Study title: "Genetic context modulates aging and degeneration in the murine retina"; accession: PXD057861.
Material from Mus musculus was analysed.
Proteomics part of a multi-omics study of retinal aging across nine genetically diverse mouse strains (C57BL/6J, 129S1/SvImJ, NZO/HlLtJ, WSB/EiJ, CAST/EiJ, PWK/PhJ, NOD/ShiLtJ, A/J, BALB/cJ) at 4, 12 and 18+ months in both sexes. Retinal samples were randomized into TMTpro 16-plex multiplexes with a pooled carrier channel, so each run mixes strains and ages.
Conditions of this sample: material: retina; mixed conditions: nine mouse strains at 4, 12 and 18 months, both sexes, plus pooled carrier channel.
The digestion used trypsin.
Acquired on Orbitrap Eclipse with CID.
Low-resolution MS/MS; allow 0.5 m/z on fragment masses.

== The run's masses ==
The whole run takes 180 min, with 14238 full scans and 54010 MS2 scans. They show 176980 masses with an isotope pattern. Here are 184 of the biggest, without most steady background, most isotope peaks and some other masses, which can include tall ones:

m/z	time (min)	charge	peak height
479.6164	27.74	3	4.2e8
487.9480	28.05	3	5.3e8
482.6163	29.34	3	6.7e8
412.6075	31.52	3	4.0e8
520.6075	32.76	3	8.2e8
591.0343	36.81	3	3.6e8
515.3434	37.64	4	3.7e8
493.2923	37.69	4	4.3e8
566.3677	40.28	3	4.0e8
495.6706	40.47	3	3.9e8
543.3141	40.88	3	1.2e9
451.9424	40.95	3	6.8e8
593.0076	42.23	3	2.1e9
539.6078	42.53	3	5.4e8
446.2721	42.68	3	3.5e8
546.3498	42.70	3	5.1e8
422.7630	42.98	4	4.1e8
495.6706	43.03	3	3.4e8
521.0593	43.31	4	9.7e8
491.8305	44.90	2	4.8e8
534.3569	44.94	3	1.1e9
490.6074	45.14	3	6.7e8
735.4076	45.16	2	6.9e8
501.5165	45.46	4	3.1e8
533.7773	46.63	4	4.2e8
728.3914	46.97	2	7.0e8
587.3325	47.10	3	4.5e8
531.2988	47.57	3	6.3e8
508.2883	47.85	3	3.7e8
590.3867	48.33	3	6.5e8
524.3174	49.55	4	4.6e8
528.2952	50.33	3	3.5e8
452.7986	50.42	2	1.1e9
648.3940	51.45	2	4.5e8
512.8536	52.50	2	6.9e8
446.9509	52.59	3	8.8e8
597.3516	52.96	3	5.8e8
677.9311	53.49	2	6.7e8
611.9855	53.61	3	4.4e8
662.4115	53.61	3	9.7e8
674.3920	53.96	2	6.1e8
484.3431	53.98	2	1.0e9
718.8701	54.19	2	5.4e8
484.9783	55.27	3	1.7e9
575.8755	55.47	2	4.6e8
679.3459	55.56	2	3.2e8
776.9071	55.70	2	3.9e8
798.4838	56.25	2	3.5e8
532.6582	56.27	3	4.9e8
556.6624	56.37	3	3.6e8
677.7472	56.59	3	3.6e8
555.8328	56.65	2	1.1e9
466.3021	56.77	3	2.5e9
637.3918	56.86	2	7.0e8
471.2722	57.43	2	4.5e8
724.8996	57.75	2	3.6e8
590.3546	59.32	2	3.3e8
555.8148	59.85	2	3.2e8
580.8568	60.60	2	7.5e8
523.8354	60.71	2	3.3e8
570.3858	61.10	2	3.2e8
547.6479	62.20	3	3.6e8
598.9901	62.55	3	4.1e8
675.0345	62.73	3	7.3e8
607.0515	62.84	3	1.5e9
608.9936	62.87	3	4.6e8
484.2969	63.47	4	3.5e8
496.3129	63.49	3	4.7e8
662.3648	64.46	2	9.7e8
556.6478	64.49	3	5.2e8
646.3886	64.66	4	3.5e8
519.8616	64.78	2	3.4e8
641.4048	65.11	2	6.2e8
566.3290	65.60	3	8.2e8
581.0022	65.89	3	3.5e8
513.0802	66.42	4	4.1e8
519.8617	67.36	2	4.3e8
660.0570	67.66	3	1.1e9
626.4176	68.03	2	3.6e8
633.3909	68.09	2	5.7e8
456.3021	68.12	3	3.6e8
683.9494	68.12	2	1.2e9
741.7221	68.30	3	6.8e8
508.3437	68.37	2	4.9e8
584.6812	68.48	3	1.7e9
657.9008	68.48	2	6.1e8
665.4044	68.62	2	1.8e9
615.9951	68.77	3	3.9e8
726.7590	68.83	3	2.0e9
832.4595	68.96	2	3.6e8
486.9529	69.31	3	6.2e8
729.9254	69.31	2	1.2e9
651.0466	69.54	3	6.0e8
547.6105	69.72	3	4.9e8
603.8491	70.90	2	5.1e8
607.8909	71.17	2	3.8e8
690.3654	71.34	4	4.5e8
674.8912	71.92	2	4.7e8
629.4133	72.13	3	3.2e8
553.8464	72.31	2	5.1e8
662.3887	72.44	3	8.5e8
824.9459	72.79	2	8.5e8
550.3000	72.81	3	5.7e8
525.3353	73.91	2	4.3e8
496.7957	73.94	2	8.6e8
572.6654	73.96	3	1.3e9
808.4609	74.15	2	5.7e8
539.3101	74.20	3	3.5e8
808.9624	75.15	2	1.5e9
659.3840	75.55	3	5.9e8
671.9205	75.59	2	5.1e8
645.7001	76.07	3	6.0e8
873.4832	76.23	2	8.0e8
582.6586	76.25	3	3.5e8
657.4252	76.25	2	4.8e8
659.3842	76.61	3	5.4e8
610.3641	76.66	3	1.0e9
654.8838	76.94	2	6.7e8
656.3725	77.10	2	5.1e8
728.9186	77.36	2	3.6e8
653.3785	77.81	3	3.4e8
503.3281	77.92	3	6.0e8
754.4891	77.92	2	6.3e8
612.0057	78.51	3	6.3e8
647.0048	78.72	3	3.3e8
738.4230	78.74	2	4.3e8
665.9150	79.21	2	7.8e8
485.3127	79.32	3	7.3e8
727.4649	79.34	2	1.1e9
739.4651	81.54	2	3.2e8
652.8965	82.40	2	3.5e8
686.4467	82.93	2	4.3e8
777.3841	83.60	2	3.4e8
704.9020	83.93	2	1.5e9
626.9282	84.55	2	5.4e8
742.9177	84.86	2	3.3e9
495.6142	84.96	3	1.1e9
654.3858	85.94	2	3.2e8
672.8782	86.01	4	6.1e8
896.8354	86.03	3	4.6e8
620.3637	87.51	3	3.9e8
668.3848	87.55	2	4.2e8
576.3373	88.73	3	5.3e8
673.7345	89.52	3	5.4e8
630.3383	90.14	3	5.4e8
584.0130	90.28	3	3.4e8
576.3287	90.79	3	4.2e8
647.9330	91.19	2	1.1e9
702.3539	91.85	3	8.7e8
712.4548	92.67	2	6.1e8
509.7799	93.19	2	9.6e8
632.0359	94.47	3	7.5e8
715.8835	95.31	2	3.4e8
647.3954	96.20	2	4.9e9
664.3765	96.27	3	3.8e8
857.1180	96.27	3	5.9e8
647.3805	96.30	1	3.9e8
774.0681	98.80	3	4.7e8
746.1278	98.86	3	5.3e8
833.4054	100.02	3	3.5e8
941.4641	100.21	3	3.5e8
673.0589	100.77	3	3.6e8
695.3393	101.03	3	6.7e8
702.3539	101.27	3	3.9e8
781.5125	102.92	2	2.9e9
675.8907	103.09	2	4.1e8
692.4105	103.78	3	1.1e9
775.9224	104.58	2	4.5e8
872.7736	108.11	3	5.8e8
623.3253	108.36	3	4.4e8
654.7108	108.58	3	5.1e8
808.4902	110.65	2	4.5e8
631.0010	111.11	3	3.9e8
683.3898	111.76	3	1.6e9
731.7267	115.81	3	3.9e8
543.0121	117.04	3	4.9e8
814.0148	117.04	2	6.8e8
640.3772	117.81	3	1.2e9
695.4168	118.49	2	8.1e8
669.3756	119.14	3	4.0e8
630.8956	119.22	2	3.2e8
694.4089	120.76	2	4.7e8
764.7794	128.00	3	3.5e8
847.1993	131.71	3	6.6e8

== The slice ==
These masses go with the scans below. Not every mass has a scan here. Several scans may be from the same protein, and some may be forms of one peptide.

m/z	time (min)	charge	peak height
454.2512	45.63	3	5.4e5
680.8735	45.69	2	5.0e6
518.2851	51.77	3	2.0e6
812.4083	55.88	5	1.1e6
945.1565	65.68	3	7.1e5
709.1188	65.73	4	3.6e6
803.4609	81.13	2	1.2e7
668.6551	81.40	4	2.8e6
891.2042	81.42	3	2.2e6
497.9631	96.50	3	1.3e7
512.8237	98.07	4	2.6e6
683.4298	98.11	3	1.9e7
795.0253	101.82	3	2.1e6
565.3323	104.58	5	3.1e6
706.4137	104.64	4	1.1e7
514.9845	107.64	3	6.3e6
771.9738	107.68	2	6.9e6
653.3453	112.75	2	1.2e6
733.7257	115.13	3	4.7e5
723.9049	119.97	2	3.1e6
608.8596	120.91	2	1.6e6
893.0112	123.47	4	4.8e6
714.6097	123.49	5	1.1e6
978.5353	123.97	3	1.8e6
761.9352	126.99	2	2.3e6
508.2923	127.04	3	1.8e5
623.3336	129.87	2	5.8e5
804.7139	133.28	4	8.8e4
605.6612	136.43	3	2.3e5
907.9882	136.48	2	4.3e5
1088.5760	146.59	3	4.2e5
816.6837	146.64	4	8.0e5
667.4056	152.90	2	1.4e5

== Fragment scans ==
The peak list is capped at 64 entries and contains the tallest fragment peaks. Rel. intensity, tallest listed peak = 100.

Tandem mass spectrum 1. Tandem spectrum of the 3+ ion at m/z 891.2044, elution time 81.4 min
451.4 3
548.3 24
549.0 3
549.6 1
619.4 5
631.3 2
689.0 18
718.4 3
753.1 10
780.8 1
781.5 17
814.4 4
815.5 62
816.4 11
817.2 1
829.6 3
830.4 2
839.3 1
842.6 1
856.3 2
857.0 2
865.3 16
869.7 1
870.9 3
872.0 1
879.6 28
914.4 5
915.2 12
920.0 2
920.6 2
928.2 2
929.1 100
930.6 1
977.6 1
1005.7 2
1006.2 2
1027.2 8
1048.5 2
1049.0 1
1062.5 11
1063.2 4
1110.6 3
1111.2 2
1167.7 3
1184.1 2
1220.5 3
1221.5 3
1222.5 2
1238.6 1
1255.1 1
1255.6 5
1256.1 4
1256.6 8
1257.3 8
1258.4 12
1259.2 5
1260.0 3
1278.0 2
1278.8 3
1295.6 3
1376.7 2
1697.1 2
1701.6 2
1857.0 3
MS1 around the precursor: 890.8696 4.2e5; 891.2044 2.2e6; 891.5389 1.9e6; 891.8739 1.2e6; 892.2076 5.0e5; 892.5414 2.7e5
Suggested sequence: [+304.2071]-GQEPLK[+304.2071]DQGPVVPGLPK[+304.2071]
Est. probability: 0.99
Other candidates: none in contention
Protein: Microtubule-associated protein 6 (Map6, Q7TSJ2)
Matched peaks: 451.4 (y_1), 548.3 (y_2), 619.4 (b_3), 631.3 (b_6^2+), 689.0 (b_7^2+), 718.4 (y_4), 753.1 (b_8^2+), 781.5 (b_9^2+), 815.5 (y_5), 816.4 (y_5 iso1), 829.6 (b_5), 879.6 (b_11^2+), 914.4 (y_6), 929.1 (b_12^2+), 1006.2 (b_14^2+), 1027.2 (y_14^2+), 1062.5 (b_15^2+), 1110.6 (y_8), 1167.7 (y_9), 1278.8 (y_10-NH3), 1295.6 (y_10), 1376.7 (b_7), 1857.0 (b_12)

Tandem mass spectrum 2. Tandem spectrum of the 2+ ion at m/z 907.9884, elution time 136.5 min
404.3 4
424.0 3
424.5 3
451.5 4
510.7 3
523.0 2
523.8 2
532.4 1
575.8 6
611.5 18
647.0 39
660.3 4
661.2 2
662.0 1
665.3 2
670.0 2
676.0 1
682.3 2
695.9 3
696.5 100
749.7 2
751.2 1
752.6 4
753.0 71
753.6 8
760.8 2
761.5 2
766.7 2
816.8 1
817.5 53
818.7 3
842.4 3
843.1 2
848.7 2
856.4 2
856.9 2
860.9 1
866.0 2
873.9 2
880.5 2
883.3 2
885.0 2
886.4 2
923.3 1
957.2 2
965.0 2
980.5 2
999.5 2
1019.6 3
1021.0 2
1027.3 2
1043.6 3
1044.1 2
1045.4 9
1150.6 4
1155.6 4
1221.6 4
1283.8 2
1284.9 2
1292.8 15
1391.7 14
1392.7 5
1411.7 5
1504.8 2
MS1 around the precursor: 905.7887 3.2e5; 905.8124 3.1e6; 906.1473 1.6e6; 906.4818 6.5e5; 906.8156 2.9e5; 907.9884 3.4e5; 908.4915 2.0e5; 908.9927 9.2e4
Suggested sequence: [+304.2071]-VGAGAPVYMAAVLEY
Est. probability: 0.99
Other candidates: none in contention
Protein: Histone H2A type 2-B (H2ac21, Q64522) (or a close relative)
Matched peaks: 404.3 (b_1), 660.3 (b_5), 661.2 (b_5 iso1), 665.3 (y_6), 856.4 (b_7), 1019.6 (b_8), 1150.6 (b_9), 1155.6 (y_10), 1221.6 (b_10), 1292.8 (b_11), 1391.7 (b_12), 1392.7 (b_12 iso1), 1411.7 (y_14)

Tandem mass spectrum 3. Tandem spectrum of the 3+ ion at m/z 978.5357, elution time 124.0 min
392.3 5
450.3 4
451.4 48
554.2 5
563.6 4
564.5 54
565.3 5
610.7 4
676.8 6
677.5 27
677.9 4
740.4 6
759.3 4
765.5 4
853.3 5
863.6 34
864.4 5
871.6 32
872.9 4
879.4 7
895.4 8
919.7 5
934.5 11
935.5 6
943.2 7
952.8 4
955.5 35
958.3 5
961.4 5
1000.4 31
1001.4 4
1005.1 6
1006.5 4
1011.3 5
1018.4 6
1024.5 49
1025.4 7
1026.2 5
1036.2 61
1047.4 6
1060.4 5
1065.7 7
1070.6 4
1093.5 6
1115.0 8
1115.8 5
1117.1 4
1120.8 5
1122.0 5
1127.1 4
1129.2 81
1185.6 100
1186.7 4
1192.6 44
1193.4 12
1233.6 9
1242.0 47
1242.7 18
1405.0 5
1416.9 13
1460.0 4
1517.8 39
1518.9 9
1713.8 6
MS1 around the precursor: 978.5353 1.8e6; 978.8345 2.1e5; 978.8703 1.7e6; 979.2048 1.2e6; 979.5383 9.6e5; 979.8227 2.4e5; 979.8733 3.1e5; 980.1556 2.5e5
Suggested sequence: [+304.2071]-SPYDQEPAPDLPVSQAAWILK[+304.2071]
Est. probability: 0.99
Other candidates: none in contention
Protein: Tetratricopeptide repeat protein 8 (Ttc8, Q8VD72)
Matched peaks: 392.3 (b_1), 451.4 (y_1), 564.5 (y_2), 565.3 (y_2 iso1), 677.5 (y_3), 765.5 (y_11^2+), 863.6 (y_4), 864.4 (y_4 iso1), 871.6 (y_13^2+), 895.4 (b_5), 934.5 (y_5), 935.5 (y_5 iso1), 955.5 (y_15^2+), 1000.4 (b_16^2+), 1006.5 (b_6-H2O), 1024.5 (b_6), 1025.4 (b_6 iso1), 1036.2 (b_17^2+), 1129.2 (b_18^2+), 1185.6 (b_19^2+), 1192.6 (b_8), 1233.6 (b_20-H2O^2+ or b_20-NH3^2+), 1242.0 (b_20^2+), 1416.9 (y_10), 1517.8 (b_11), 1518.9 (b_11 iso1), 1713.8 (b_13)

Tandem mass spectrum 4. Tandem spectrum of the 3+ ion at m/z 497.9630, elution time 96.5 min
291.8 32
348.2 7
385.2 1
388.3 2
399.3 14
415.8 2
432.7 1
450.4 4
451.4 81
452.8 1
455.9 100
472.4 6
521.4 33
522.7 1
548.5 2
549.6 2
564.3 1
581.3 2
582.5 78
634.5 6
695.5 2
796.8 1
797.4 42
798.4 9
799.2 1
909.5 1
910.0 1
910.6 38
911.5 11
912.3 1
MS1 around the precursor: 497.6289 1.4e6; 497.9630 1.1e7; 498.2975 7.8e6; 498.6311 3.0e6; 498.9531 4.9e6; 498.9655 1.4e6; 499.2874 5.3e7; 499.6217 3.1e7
Suggested sequence: [+304.2071]-LYSELMK[+304.2071]
Est. probability: 0.95
Other candidates: none in contention
Protein: Double-stranded RNA-specific adenosine deaminase (Adar, Q99MU3)
Matched peaks: 291.8 (y_2^2+), 348.2 (y_3^2+), 399.3 (b_4^2+), 451.4 (y_1), 455.9 (b_5^2+), 521.4 (b_6^2+), 581.3 (b_2), 582.5 (y_2), 797.4 (b_4), 798.4 (b_4 iso1), 910.6 (b_5)

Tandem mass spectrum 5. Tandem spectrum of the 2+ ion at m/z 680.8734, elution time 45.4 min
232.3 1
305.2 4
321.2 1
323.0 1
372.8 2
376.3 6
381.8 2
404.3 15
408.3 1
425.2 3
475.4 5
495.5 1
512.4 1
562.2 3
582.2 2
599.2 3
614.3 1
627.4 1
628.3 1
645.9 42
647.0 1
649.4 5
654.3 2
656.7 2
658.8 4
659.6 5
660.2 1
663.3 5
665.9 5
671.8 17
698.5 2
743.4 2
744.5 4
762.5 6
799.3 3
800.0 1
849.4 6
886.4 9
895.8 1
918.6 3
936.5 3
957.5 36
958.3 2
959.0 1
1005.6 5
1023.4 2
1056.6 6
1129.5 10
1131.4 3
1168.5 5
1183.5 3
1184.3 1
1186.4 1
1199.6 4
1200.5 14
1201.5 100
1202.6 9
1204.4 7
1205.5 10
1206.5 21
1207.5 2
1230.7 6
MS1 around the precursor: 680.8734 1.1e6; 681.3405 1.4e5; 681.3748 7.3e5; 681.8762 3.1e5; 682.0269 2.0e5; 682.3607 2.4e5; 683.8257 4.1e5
Suggested sequence: [+304.2071]-VASTVSSSYR
Est. probability: 0.99
Other candidates: none in contention
Protein: Microtubule-associated protein 6 (Map6, Q7TSJ2)
Matched peaks: 376.3 (a_1), 404.3 (b_1), 425.2 (y_3), 475.4 (b_2), 599.2 (y_5), 663.3 (b_4), 671.8 (parent-H2O^2+), 744.5 (b_5-H2O), 762.5 (b_5), 799.3 (y_7), 849.4 (b_6), 886.4 (y_8), 918.6 (b_7-H2O), 936.5 (b_7), 957.5 (y_9), 1005.6 (b_8-H2O)

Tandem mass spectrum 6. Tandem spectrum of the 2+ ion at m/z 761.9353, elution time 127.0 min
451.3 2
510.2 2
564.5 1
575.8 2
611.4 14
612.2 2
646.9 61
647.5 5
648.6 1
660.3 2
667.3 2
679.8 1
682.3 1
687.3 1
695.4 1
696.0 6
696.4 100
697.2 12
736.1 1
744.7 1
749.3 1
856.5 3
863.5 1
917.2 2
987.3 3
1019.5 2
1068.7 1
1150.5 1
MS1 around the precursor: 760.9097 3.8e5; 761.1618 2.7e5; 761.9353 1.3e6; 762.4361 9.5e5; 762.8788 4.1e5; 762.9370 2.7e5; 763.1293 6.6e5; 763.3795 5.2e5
Suggested sequence: [+304.2071]-VGAGAPVYMAAVL
Est. probability: 0.90
Other candidates: none in contention
Protein: Histone H2A type 2-B (H2ac21, Q64522) (or a close relative)
Matched peaks: 660.3 (b_5), 856.5 (b_7)

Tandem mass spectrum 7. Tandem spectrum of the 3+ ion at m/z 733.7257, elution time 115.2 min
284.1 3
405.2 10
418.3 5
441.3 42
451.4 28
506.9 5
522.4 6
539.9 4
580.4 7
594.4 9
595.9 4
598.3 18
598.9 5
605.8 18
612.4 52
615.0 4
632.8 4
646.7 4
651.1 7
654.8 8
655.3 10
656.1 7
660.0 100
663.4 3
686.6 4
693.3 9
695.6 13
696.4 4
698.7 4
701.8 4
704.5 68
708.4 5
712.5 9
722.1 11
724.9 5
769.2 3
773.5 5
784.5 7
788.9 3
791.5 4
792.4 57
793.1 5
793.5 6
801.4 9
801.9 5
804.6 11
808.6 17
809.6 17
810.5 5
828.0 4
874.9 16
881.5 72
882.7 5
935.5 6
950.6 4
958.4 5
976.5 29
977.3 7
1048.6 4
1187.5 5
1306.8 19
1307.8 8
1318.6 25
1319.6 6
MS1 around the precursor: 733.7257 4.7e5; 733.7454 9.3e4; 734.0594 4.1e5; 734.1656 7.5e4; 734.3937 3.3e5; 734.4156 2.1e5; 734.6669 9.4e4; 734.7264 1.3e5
Suggested sequence: [+304.2071]-NMLEPSPNMPWFK[+304.2071]
Est. probability: 0.99
Other candidates: none in contention
Protein: Elongation factor 1-alpha 2 (Eef1a2, P62631)
Matched peaks: 441.3 (y_4^2+), 451.4 (y_1), 506.9 (y_5^2+), 580.4 (y_2-H2O), 594.4 (b_8^2+), 598.3 (y_2), 612.4 (y_7^2+), 660.0 (b_9^2+), 663.4 (b_3), 704.5 (y_9^2+), 708.4 (b_10^2+), 784.5 (y_3), 792.4 (b_4), 801.4 (b_11^2+), 874.9 (b_12^2+), 881.5 (y_4), 882.7 (y_4 iso1), 976.5 (b_6), 977.3 (b_6 iso1), 1187.5 (b_8), 1318.6 (b_9), 1319.6 (b_9 iso1)

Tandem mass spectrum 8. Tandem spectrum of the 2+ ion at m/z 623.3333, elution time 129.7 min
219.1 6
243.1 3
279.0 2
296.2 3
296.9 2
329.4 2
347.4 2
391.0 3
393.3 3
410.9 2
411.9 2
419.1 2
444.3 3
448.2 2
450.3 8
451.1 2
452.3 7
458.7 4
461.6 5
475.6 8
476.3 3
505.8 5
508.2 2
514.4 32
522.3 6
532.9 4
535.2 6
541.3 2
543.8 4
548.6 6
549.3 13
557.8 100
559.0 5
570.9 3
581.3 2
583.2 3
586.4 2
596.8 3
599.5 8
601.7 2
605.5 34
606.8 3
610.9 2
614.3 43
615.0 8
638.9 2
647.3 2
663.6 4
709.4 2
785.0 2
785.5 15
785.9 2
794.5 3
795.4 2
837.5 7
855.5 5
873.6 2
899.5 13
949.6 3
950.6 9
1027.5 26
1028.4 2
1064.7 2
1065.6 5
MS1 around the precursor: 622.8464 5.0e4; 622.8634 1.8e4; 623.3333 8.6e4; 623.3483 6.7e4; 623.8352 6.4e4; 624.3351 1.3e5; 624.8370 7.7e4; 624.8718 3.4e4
Suggested sequence: [+304.2071]-FFWNQSL
Est. probability: 0.98
Other candidates: none in contention
Protein: Synaptojanin-1 (Synj1, Q8CHC4)
Matched peaks: 219.1 (y_2), 452.3 (b_1), 599.5 (b_2), 614.3 (parent-H2O^2+), 647.3 (y_5), 785.5 (b_3), 794.5 (y_6), 899.5 (b_4), 1027.5 (b_5), 1028.4 (b_5 iso1)

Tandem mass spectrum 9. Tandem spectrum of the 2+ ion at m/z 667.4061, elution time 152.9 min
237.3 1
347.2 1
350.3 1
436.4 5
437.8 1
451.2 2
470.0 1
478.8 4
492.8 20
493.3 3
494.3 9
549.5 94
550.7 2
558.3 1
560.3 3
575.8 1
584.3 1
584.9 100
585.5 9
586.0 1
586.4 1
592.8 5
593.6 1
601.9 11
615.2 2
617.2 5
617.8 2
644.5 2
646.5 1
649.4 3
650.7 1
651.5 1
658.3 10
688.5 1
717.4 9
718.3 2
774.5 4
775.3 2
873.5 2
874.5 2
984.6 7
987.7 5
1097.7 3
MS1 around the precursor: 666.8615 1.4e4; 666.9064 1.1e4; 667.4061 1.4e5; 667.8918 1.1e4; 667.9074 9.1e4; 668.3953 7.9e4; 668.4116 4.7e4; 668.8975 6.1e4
Suggested sequence: [+304.2071]-LDLAGPLLAF
Est. probability: 0.90
Other candidates: none in contention
Protein: DNA-directed RNA polymerase II subunit RPB2 (Polr2b, Q8CFI7)
Matched peaks: 560.3 (y_5), 617.2 (y_6), 658.3 (parent-H2O^2+), 717.4 (b_4), 718.3 (b_4 iso1), 774.5 (b_5), 775.3 (b_5 iso1), 984.6 (b_7), 1097.7 (b_8)

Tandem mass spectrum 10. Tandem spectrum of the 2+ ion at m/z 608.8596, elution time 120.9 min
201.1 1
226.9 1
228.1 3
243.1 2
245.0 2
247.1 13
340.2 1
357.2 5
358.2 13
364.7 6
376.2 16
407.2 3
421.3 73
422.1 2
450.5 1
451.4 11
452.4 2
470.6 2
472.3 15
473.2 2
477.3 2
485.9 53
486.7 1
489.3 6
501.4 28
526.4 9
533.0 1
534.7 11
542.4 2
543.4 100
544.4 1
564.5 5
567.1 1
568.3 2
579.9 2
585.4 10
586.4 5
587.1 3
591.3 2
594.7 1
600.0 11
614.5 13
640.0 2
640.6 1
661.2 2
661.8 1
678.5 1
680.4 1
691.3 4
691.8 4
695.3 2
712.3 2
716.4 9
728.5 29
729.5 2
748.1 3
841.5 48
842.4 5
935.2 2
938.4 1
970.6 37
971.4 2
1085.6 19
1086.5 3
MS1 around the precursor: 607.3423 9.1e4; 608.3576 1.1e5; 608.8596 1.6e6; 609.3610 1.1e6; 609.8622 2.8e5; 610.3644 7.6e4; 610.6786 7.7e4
Suggested sequence: [+304.2071]-PVINIEDL
Est. probability: 0.99
Other candidates: none in contention
Protein: Guanine nucleotide-binding protein G(T) subunit gamma-T1 (Gngt1, Q61012)
Matched peaks: 247.1 (y_2), 358.2 (y_3-H2O), 376.2 (y_3), 489.3 (y_4), 501.4 (b_2), 585.4 (y_5-H2O), 600.0 (parent-H2O^2+), 614.5 (b_3), 716.4 (y_6), 728.5 (b_4), 729.5 (b_4 iso1), 841.5 (b_5), 842.4 (b_5 iso1), 970.6 (b_6), 971.4 (b_6 iso1), 1085.6 (b_7), 1086.5 (b_7 iso1)

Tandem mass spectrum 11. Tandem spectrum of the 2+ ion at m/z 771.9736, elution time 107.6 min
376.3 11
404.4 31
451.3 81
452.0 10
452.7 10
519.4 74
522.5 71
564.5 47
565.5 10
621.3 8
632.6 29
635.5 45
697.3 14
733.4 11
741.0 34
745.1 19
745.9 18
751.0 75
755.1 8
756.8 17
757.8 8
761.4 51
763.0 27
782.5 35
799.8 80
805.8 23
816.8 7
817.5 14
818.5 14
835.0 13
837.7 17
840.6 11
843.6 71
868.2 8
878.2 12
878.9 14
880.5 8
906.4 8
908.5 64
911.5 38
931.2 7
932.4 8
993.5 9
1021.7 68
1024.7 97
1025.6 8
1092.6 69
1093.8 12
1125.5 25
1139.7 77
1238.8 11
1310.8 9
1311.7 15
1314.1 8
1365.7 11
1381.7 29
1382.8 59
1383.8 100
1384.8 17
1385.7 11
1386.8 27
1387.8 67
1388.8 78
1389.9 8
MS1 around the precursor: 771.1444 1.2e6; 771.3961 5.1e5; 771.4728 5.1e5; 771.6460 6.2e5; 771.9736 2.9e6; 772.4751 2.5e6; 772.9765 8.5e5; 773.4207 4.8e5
Suggested sequence: [+304.2071]-VDLEFLAK[+304.2071]
Est. probability: 0.99
Other candidates: none in contention
Protein: Transitional endoplasmic reticulum ATPase (Vcp, Q01853)
Matched peaks: 376.3 (a_1), 404.4 (b_1), 451.3 (y_1), 519.4 (b_2), 522.5 (y_2), 632.6 (b_3), 635.5 (y_3), 761.4 (b_4), 763.0 (parent-H2O^2+), 782.5 (y_4), 880.5 (a_5), 908.5 (b_5), 911.5 (y_5), 1021.7 (b_6), 1024.7 (y_6), 1025.6 (y_6 iso1), 1092.6 (b_7), 1093.8 (b_7 iso1), 1139.7 (y_7)

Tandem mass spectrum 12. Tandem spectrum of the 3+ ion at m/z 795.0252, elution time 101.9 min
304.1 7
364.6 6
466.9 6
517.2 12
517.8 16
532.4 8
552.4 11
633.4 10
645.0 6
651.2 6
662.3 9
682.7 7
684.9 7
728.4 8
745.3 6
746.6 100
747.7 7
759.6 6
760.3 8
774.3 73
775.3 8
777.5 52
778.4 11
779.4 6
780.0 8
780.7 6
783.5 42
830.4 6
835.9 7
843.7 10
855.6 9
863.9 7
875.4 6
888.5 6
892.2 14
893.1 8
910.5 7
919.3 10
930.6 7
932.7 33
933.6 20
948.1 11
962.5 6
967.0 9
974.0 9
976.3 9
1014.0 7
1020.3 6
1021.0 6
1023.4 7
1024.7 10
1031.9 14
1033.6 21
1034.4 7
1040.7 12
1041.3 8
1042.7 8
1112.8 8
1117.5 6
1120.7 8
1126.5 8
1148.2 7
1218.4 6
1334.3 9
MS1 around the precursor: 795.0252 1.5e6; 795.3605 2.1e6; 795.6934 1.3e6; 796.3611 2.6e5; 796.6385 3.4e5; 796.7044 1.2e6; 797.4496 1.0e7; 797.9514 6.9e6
Suggested sequence: [+304.2071]-NLTLWTSDQQDDDGGEGNN
Est. probability: 0.99
Other candidates: none in contention
Protein: 14-3-3 protein gamma (Ywhag, P61982)
Matched peaks: 304.1 (y_3), 532.4 (b_2), 633.4 (b_3), 662.3 (y_7), 682.7 (b_9^2+), 728.4 (b_4-H2O), 746.6 (b_4 or b_10^2+), 760.3 (y_8-NH3), 777.5 (y_8), 778.4 (y_8 iso1), 892.2 (y_9), 893.1 (y_9 iso1), 919.3 (b_13^2+), 932.7 (b_5), 933.6 (b_5 iso1), 967.0 (b_15-H2O^2+), 976.3 (b_15^2+), 1020.3 (y_10), 1033.6 (b_6), 1034.4 (b_6 iso1), 1040.7 (b_16^2+), 1120.7 (b_7)

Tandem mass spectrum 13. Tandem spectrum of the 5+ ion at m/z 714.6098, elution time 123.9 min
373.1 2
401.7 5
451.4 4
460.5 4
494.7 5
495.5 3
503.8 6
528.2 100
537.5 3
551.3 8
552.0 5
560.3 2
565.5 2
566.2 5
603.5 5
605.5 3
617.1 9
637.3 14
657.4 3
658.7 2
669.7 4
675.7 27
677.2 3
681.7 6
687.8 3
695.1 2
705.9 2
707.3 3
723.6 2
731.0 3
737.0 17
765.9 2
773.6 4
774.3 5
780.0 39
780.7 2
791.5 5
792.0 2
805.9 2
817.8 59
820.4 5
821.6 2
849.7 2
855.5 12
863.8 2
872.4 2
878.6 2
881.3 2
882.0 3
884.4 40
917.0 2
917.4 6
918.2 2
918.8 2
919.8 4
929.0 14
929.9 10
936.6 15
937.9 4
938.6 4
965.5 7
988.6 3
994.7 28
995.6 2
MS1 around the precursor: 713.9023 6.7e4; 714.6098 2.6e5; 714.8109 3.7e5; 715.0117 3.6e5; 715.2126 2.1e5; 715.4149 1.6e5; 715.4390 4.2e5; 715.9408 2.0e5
Suggested sequence: [+304.2071]-EGNASGVSLLEALDTILPPTRPTDK[+304.2071]PLR
Est. probability: 0.99
Other candidates: none in contention
Protein: Elongation factor 1-alpha 2 (Eef1a2, P62631)
Matched peaks: 617.1 (b_10^2+), 637.3 (y_14^3+), 675.7 (y_15^3+), 737.0 (y_17^3+), 780.0 (y_18^3+), 817.8 (y_4 or y_19^3+), 820.4 (b_6), 821.6 (b_6 iso1), 855.5 (y_20^3+), 884.4 (y_21^3+), 929.0 (b_16-H2O^2+), 936.6 (y_23^3+), 994.7 (b_17^2+)

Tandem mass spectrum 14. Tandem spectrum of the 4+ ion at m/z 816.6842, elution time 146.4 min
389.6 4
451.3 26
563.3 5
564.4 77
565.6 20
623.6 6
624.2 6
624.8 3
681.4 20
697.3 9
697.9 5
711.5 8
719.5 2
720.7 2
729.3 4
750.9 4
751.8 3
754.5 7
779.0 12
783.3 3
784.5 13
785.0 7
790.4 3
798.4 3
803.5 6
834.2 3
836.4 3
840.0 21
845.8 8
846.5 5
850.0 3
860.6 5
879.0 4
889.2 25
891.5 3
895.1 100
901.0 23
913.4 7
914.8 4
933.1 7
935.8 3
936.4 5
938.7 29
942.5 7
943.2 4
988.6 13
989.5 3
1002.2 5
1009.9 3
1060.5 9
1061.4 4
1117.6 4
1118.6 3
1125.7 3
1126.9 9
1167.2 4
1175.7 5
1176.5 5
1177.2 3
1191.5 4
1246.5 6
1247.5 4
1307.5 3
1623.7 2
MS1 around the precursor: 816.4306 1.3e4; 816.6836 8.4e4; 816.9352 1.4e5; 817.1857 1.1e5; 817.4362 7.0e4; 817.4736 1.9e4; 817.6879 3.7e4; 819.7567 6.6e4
Suggested sequence: [+304.2071]-NFDPPIEEFNDPYQQLVTTFIK[+304.2071]
Est. probability: 0.99
Other candidates: none in contention
Protein: Prenylcysteine oxidase 1 (Pcyox1, Q9CQF9)
Matched peaks: 451.3 (y_1), 564.4 (y_2), 565.6 (y_2 iso1), 681.4 (b_3), 711.5 (y_3), 860.6 (b_12^2+), 879.0 (y_12^2+), 933.1 (b_13-H2O^2+), 988.6 (b_6), 989.5 (b_6 iso1), 1117.6 (b_7), 1118.6 (b_7 iso1), 1125.7 (y_7), 1126.9 (b_16^2+), 1167.2 (b_17-H2O^2+), 1246.5 (b_8), 1247.5 (b_8 iso1)

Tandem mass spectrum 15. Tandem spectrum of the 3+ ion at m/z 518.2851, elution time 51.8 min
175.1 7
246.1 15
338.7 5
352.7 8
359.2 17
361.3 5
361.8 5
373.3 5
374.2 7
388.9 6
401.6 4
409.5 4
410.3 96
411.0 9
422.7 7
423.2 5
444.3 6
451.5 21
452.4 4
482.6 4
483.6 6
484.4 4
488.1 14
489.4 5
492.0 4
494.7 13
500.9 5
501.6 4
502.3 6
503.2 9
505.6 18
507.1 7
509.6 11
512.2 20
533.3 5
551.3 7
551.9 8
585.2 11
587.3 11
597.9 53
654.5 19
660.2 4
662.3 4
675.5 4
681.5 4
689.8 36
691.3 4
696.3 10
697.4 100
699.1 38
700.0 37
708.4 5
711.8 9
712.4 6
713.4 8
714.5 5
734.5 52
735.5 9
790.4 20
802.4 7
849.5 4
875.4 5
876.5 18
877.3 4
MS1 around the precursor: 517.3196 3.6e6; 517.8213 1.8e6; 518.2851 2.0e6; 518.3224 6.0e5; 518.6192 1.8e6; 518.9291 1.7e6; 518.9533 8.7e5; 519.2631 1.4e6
Suggested sequence: [+304.2071]-RNEDFVEIAR
Est. probability: 0.99
Other candidates: none in contention
Protein: Synaptojanin-1 (Synj1, Q8CHC4)
Matched peaks: 175.1 (y_1), 246.1 (y_2), 352.7 (b_3^2+), 359.2 (y_3), 410.3 (b_4^2+), 488.1 (y_4), 512.2 (parent-H2O^3+), 533.3 (b_6^2+), 587.3 (y_5), 597.9 (b_7^2+), 654.5 (b_8^2+), 689.8 (b_9^2+), 734.5 (y_6), 735.5 (y_6 iso1), 802.4 (b_4-NH3), 849.5 (y_7)

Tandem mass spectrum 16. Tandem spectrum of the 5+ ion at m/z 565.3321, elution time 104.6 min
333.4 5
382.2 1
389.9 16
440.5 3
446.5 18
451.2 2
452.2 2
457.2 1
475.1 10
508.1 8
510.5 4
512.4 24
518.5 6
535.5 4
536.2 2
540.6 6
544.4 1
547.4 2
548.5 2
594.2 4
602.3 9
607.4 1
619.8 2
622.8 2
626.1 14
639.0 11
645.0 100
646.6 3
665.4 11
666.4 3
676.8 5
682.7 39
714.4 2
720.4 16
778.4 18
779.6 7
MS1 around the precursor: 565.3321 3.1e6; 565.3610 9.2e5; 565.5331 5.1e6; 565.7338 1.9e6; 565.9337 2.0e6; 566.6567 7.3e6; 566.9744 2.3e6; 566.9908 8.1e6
Suggested sequence: [+304.2071]-NVFIIGATNRPDIIDPAILRPGR
Est. probability: 0.90
Other candidates: none in contention
Protein: Transitional endoplasmic reticulum ATPase (Vcp, Q01853)
Matched peaks: 389.9 (b_4^2+), 475.1 (b_6^2+), 626.1 (y_17^3+), 645.0 (y_18^3+), 665.4 (b_3), 666.4 (b_3 iso1), 682.7 (y_19^3+), 720.4 (y_20^3+), 778.4 (b_4), 779.6 (b_4 iso1)

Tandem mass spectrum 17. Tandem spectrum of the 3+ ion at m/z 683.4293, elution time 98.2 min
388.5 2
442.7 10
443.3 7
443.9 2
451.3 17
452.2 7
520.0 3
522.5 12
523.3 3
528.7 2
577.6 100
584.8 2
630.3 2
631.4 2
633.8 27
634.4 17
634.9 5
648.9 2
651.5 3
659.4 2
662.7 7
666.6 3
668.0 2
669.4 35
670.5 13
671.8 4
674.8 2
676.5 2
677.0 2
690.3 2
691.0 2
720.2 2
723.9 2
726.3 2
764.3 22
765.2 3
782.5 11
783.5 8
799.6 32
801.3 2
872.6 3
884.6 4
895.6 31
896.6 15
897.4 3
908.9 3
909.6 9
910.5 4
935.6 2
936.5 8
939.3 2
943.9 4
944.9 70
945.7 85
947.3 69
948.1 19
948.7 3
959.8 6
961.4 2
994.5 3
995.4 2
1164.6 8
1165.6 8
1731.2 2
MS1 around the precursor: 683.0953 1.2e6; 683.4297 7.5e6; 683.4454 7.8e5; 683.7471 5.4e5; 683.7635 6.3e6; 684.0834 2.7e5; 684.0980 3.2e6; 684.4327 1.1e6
Suggested sequence: [+304.2071]-FK[+304.2071]PGDLIFAK[+304.2071]
Est. probability: 0.99
Other candidates: none in contention
Protein: PC4 and SFRS1-interacting protein (Psip1, Q99JF8)
Matched peaks: 442.7 (b_2^2+), 451.3 (y_1), 520.0 (b_4^2+), 522.5 (y_2), 523.3 (y_2 iso1), 577.6 (b_5^2+), 633.8 (b_6^2+), 669.4 (y_3), 670.5 (y_3 iso1), 690.3 (b_7^2+), 764.3 (b_8^2+), 782.5 (y_4), 884.6 (b_2), 895.6 (y_5), 896.6 (y_5 iso1), 1164.6 (y_8)

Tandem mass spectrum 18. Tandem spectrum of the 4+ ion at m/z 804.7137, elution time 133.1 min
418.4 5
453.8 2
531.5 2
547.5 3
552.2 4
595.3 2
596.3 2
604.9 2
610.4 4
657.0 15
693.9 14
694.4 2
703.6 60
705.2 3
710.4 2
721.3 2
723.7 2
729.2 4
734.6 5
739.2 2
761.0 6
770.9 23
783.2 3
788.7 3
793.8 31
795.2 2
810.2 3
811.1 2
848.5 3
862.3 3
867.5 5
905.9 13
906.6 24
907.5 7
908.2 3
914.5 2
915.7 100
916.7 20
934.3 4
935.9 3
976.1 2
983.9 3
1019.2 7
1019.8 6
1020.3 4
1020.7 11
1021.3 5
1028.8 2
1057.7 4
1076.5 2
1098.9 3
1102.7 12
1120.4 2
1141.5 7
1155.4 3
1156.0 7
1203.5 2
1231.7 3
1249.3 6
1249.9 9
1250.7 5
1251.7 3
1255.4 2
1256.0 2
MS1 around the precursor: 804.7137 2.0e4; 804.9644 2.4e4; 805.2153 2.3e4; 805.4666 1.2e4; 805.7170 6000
Suggested sequence: [+304.2071]-LLFDIPVFHPLVDPTSGELDVK[+304.2071]R
Est. probability: 0.99
Other candidates: none in contention
Protein: AKT-interacting protein (Aktip, Q64362)
Matched peaks: 418.4 (b_1), 531.5 (b_2), 693.9 (b_9^2+), 703.6 (y_10^2+), 761.0 (y_11^2+), 770.9 (y_18^3+), 793.8 (b_4), 848.5 (b_12^2+), 905.9 (b_13^2+), 906.6 (b_5), 907.5 (b_5 iso1), 915.7 (y_14^2+), 1057.7 (y_16^2+), 1102.7 (b_7), 1249.9 (b_8), 1250.7 (b_8 iso1)

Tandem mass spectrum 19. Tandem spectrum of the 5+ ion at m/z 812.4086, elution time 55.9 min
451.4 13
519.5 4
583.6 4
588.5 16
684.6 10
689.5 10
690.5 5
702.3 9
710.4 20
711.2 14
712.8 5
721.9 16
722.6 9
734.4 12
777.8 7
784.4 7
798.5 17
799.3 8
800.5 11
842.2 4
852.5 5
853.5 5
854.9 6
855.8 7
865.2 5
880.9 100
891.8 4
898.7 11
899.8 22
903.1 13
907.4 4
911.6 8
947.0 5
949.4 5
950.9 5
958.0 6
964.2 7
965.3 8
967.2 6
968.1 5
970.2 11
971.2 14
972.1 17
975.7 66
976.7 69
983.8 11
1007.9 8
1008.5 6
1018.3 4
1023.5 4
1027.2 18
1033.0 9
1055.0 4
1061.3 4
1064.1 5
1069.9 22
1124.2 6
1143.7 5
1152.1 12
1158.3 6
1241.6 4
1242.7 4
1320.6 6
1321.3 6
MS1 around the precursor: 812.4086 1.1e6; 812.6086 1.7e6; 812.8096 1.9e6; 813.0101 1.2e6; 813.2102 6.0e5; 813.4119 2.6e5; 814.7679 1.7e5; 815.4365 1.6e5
Suggested sequence: [+304.2071]-SREESSGEGSGVEILANRPYTDGPGGNGQYTHK[+304.2071]
Est. probability: 0.99
Other candidates: none in contention
Protein: Membrane-associated phosphatidylinositol transfer protein 1 (Pitpnm1, O35954)
Matched peaks: 451.4 (y_1), 588.5 (y_2), 684.6 (b_11^2+), 689.5 (y_3), 690.5 (y_3 iso1), 710.4 (y_11^2+), 721.9 (b_18^3+), 798.5 (b_13^2+), 852.5 (y_4), 880.9 (b_22^3+), 899.8 (b_23^3+ or y_14^2+), 911.6 (b_15^2+), 947.0 (b_16^2+), 970.2 (b_26^3+), 1069.9 (b_29^3+)

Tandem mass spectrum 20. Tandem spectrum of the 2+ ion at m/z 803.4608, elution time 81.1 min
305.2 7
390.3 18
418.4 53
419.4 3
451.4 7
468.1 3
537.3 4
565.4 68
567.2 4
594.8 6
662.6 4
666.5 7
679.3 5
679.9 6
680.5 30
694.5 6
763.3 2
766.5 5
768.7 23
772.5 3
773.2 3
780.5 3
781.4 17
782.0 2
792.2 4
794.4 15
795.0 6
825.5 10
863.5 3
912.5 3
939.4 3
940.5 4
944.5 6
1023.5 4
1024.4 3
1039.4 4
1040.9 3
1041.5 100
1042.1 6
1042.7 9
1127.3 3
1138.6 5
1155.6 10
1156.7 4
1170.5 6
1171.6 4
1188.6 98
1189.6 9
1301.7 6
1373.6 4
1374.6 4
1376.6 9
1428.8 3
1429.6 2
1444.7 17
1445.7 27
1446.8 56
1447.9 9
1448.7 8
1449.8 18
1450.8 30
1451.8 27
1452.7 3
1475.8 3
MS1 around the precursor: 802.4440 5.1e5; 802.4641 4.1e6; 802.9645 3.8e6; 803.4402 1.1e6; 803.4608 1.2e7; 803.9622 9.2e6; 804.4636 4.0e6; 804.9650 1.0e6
Suggested sequence: [+304.2071]-IFPYSENK[+304.2071]
Est. probability: 0.99
Other candidates: none in contention
Protein: PC4 and SFRS1-interacting protein (Psip1, Q99JF8)
Matched peaks: 390.3 (a_1), 418.4 (b_1), 419.4 (b_1 iso1), 451.4 (y_1), 537.3 (a_2), 565.4 (y_2 or b_2), 594.8 (y_7^2+), 694.5 (y_3), 763.3 (y_4-H2O), 781.4 (y_4), 794.4 (parent-H2O^2+), 825.5 (b_4), 912.5 (b_5), 944.5 (y_5), 1041.5 (y_6), 1138.6 (b_7-NH3), 1155.6 (b_7), 1156.7 (b_7 iso1), 1188.6 (y_7), 1189.6 (y_7 iso1)

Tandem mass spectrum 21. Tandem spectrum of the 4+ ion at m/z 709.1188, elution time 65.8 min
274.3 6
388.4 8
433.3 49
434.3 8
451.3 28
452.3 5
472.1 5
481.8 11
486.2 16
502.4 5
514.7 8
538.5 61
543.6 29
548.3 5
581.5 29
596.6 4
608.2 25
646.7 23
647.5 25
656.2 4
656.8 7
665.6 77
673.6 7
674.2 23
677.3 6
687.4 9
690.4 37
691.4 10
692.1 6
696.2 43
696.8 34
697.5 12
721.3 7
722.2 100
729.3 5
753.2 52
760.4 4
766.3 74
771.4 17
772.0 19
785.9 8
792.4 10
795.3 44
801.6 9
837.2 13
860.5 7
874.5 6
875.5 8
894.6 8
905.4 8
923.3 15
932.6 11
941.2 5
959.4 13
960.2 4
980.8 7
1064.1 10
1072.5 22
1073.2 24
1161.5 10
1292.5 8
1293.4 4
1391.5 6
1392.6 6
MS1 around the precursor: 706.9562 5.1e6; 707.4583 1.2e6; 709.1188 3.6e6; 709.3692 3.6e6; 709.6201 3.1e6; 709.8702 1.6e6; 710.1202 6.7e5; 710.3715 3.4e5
Suggested sequence: [+304.2071]-QPC[+57.0215]PSDGDMVIDEDK[+304.2071]SK[+304.2071]
Est. probability: 0.99
Other candidates: none in contention
Protein: PC4 and SFRS1-interacting protein (Psip1, Q99JF8)
Matched peaks: 433.3 (b_1), 451.3 (y_1), 452.3 (y_1 iso1), 502.4 (a_2), 538.5 (y_2), 543.6 (y_4^2+), 581.5 (b_8^2+), 608.2 (y_5^2+), 646.7 (b_9^2+), 665.6 (y_6^2+), 687.4 (b_10-H2O^2+), 690.4 (b_3), 691.4 (b_3 iso1), 696.2 (b_10^2+), 722.2 (y_7^2+), 753.2 (b_11^2+), 771.4 (y_8^2+), 837.2 (y_9^2+), 874.5 (b_5), 894.6 (y_10^2+), 923.3 (y_11^2+), 932.6 (b_14^2+), 980.8 (y_12^2+), 1072.5 (y_14^2+), 1161.5 (b_8), 1292.5 (b_9), 1293.4 (b_9 iso1), 1391.5 (b_10), 1392.6 (b_10 iso1)

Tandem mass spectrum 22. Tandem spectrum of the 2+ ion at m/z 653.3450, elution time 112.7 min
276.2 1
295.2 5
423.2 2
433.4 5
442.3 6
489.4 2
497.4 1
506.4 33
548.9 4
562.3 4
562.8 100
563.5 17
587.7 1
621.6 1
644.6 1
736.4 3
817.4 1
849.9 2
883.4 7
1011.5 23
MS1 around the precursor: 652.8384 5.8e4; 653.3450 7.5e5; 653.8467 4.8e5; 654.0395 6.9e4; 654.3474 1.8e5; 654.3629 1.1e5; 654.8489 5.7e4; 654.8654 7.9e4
Suggested sequence: [+304.2071]-ALC[+57.0215]SFQIY
Est. probability: 0.99
Other candidates: none in contention
Protein: Cystatin-C (Cst3, P21460)
Matched peaks: 295.2 (y_2), 423.2 (y_3), 489.4 (b_2), 736.4 (b_4), 817.4 (y_6), 883.4 (b_5), 1011.5 (b_6)

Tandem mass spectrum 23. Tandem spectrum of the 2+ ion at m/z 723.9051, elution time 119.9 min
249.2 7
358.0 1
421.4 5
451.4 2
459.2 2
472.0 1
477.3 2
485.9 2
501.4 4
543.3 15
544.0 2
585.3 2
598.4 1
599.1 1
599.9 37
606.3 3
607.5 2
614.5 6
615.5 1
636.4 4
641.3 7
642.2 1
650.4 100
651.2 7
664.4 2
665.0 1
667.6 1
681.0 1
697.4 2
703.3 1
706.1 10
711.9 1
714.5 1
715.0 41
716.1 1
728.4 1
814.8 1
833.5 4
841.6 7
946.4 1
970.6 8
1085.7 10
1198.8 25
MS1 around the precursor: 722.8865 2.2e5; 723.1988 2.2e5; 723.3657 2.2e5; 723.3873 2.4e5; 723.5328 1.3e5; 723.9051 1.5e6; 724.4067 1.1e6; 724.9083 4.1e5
Compared with scan 10, the neutral mass is about 230.09 Da heavier. Shared peaks include that scan's b_2, b_3, b_5, b_6 and b_7. Moved by the same mass: scan 10's y_3 to 606.3 (y_5 here).
Suggested sequence: [+304.2071]-PVINIEDLTE
Est. probability: 0.99
Other candidates: none in contention
Protein: Guanine nucleotide-binding protein G(T) subunit gamma-T1 (Gngt1, Q61012)
Matched peaks: 249.2 (y_2), 459.2 (y_4-H2O), 501.4 (b_2), 606.3 (y_5), 607.5 (y_5 iso1), 614.5 (b_3), 615.5 (b_3 iso1), 715.0 (parent-H2O^2+), 833.5 (y_7), 841.6 (b_5), 970.6 (b_6), 1085.7 (b_7), 1198.8 (b_8)

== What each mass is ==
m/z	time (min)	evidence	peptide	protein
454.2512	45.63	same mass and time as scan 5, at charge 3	[+304.2071]-VASTVSSSYR	Map6
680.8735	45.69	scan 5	[+304.2071]-VASTVSSSYR	Map6
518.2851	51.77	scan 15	[+304.2071]-RNEDFVEIAR	Synj1
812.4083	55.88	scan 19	[+304.2071]-SREESSGEGSGVEILANRPYTDGPGGNGQYTHK[+304.2071]	Pitpnm1
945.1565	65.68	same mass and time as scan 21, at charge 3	[+304.2071]-QPC[+57.0215]PSDGDMVIDEDK[+304.2071]SK[+304.2071]	Psip1
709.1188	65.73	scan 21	[+304.2071]-QPC[+57.0215]PSDGDMVIDEDK[+304.2071]SK[+304.2071]	Psip1
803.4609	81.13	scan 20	[+304.2071]-IFPYSENK[+304.2071]	Psip1
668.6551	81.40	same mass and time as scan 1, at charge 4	[+304.2071]-GQEPLK[+304.2071]DQGPVVPGLPK[+304.2071]	Map6
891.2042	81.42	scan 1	[+304.2071]-GQEPLK[+304.2071]DQGPVVPGLPK[+304.2071]	Map6
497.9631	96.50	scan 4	[+304.2071]-LYSELMK[+304.2071]	Adar
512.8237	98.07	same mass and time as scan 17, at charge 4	[+304.2071]-FK[+304.2071]PGDLIFAK[+304.2071]	Psip1
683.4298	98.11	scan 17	[+304.2071]-FK[+304.2071]PGDLIFAK[+304.2071]	Psip1
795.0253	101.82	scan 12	[+304.2071]-NLTLWTSDQQDDDGGEGNN	Ywhag
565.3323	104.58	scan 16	[+304.2071]-NVFIIGATNRPDIIDPAILRPGR	Vcp
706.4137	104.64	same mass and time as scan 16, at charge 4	[+304.2071]-NVFIIGATNRPDIIDPAILRPGR	Vcp
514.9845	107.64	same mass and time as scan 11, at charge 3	[+304.2071]-VDLEFLAK[+304.2071]	Vcp
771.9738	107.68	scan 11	[+304.2071]-VDLEFLAK[+304.2071]	Vcp
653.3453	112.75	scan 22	[+304.2071]-ALC[+57.0215]SFQIY	Cst3
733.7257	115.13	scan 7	[+304.2071]-NMLEPSPNMPWFK[+304.2071]	Eef1a2
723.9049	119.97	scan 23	[+304.2071]-PVINIEDLTE	Gngt1
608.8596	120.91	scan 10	[+304.2071]-PVINIEDL	Gngt1
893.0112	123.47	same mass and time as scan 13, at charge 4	[+304.2071]-EGNASGVSLLEALDTILPPTRPTDK[+304.2071]PLR	Eef1a2
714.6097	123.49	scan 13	[+304.2071]-EGNASGVSLLEALDTILPPTRPTDK[+304.2071]PLR	Eef1a2
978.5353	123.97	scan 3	[+304.2071]-SPYDQEPAPDLPVSQAAWILK[+304.2071]	Ttc8
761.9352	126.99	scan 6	[+304.2071]-VGAGAPVYMAAVL	H2ac21 (or a close relative)
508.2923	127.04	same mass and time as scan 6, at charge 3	[+304.2071]-VGAGAPVYMAAVL	H2ac21 (or a close relative)
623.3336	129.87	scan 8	[+304.2071]-FFWNQSL	Synj1
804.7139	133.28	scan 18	[+304.2071]-LLFDIPVFHPLVDPTSGELDVK[+304.2071]R	Aktip
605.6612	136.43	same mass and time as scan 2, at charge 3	[+304.2071]-VGAGAPVYMAAVLEY	H2ac21 (or a close relative)
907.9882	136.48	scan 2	[+304.2071]-VGAGAPVYMAAVLEY	H2ac21 (or a close relative)
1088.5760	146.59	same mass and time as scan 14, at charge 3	[+304.2071]-NFDPPIEEFNDPYQQLVTTFIK[+304.2071]	Pcyox1
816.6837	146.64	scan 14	[+304.2071]-NFDPPIEEFNDPYQQLVTTFIK[+304.2071]	Pcyox1
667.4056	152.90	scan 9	[+304.2071]-LDLAGPLLAF	Polr2b

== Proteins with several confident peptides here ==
- Scans 1 and 5: 2 peptides of Microtubule-associated protein 6 (Map6, Q7TSJ2). These scans cover residues 422-431 and 602-618 of its 906 residues.
- Scans 2 and 6: 2 peptides of Histone H2A type 2-B (H2ac21, Q64522). These scans cover residues 44-58 of its 130 residues. Each could also come from a close relative.
- Scans 7 and 13: 2 peptides of Elongation factor 1-alpha 2 (Eef1a2, P62631). These scans cover residues 200-212 and 220-247 of its 463 residues.
- Scans 8 and 15: 2 peptides of Synaptojanin-1 (Synj1, Q8CHC4). These scans cover residues 158-164 and 700-709 of its 1574 residues.
- Scans 10 and 23: 2 peptides of Guanine nucleotide-binding protein G(T) subunit gamma-T1 (Gngt1, Q61012). These scans cover residues 2-11 of its 74 residues.
- Scans 11 and 16: 2 peptides of Transitional endoplasmic reticulum ATPase (Vcp, Q01853). These scans cover residues 616-638 and 670-677 of its 806 residues.
- Scans 17, 20 and 21: 3 peptides of PC4 and SFRS1-interacting protein (Psip1, Q99JF8). These scans cover residues 5-14, 58-65 and 201-217 of its 528 residues.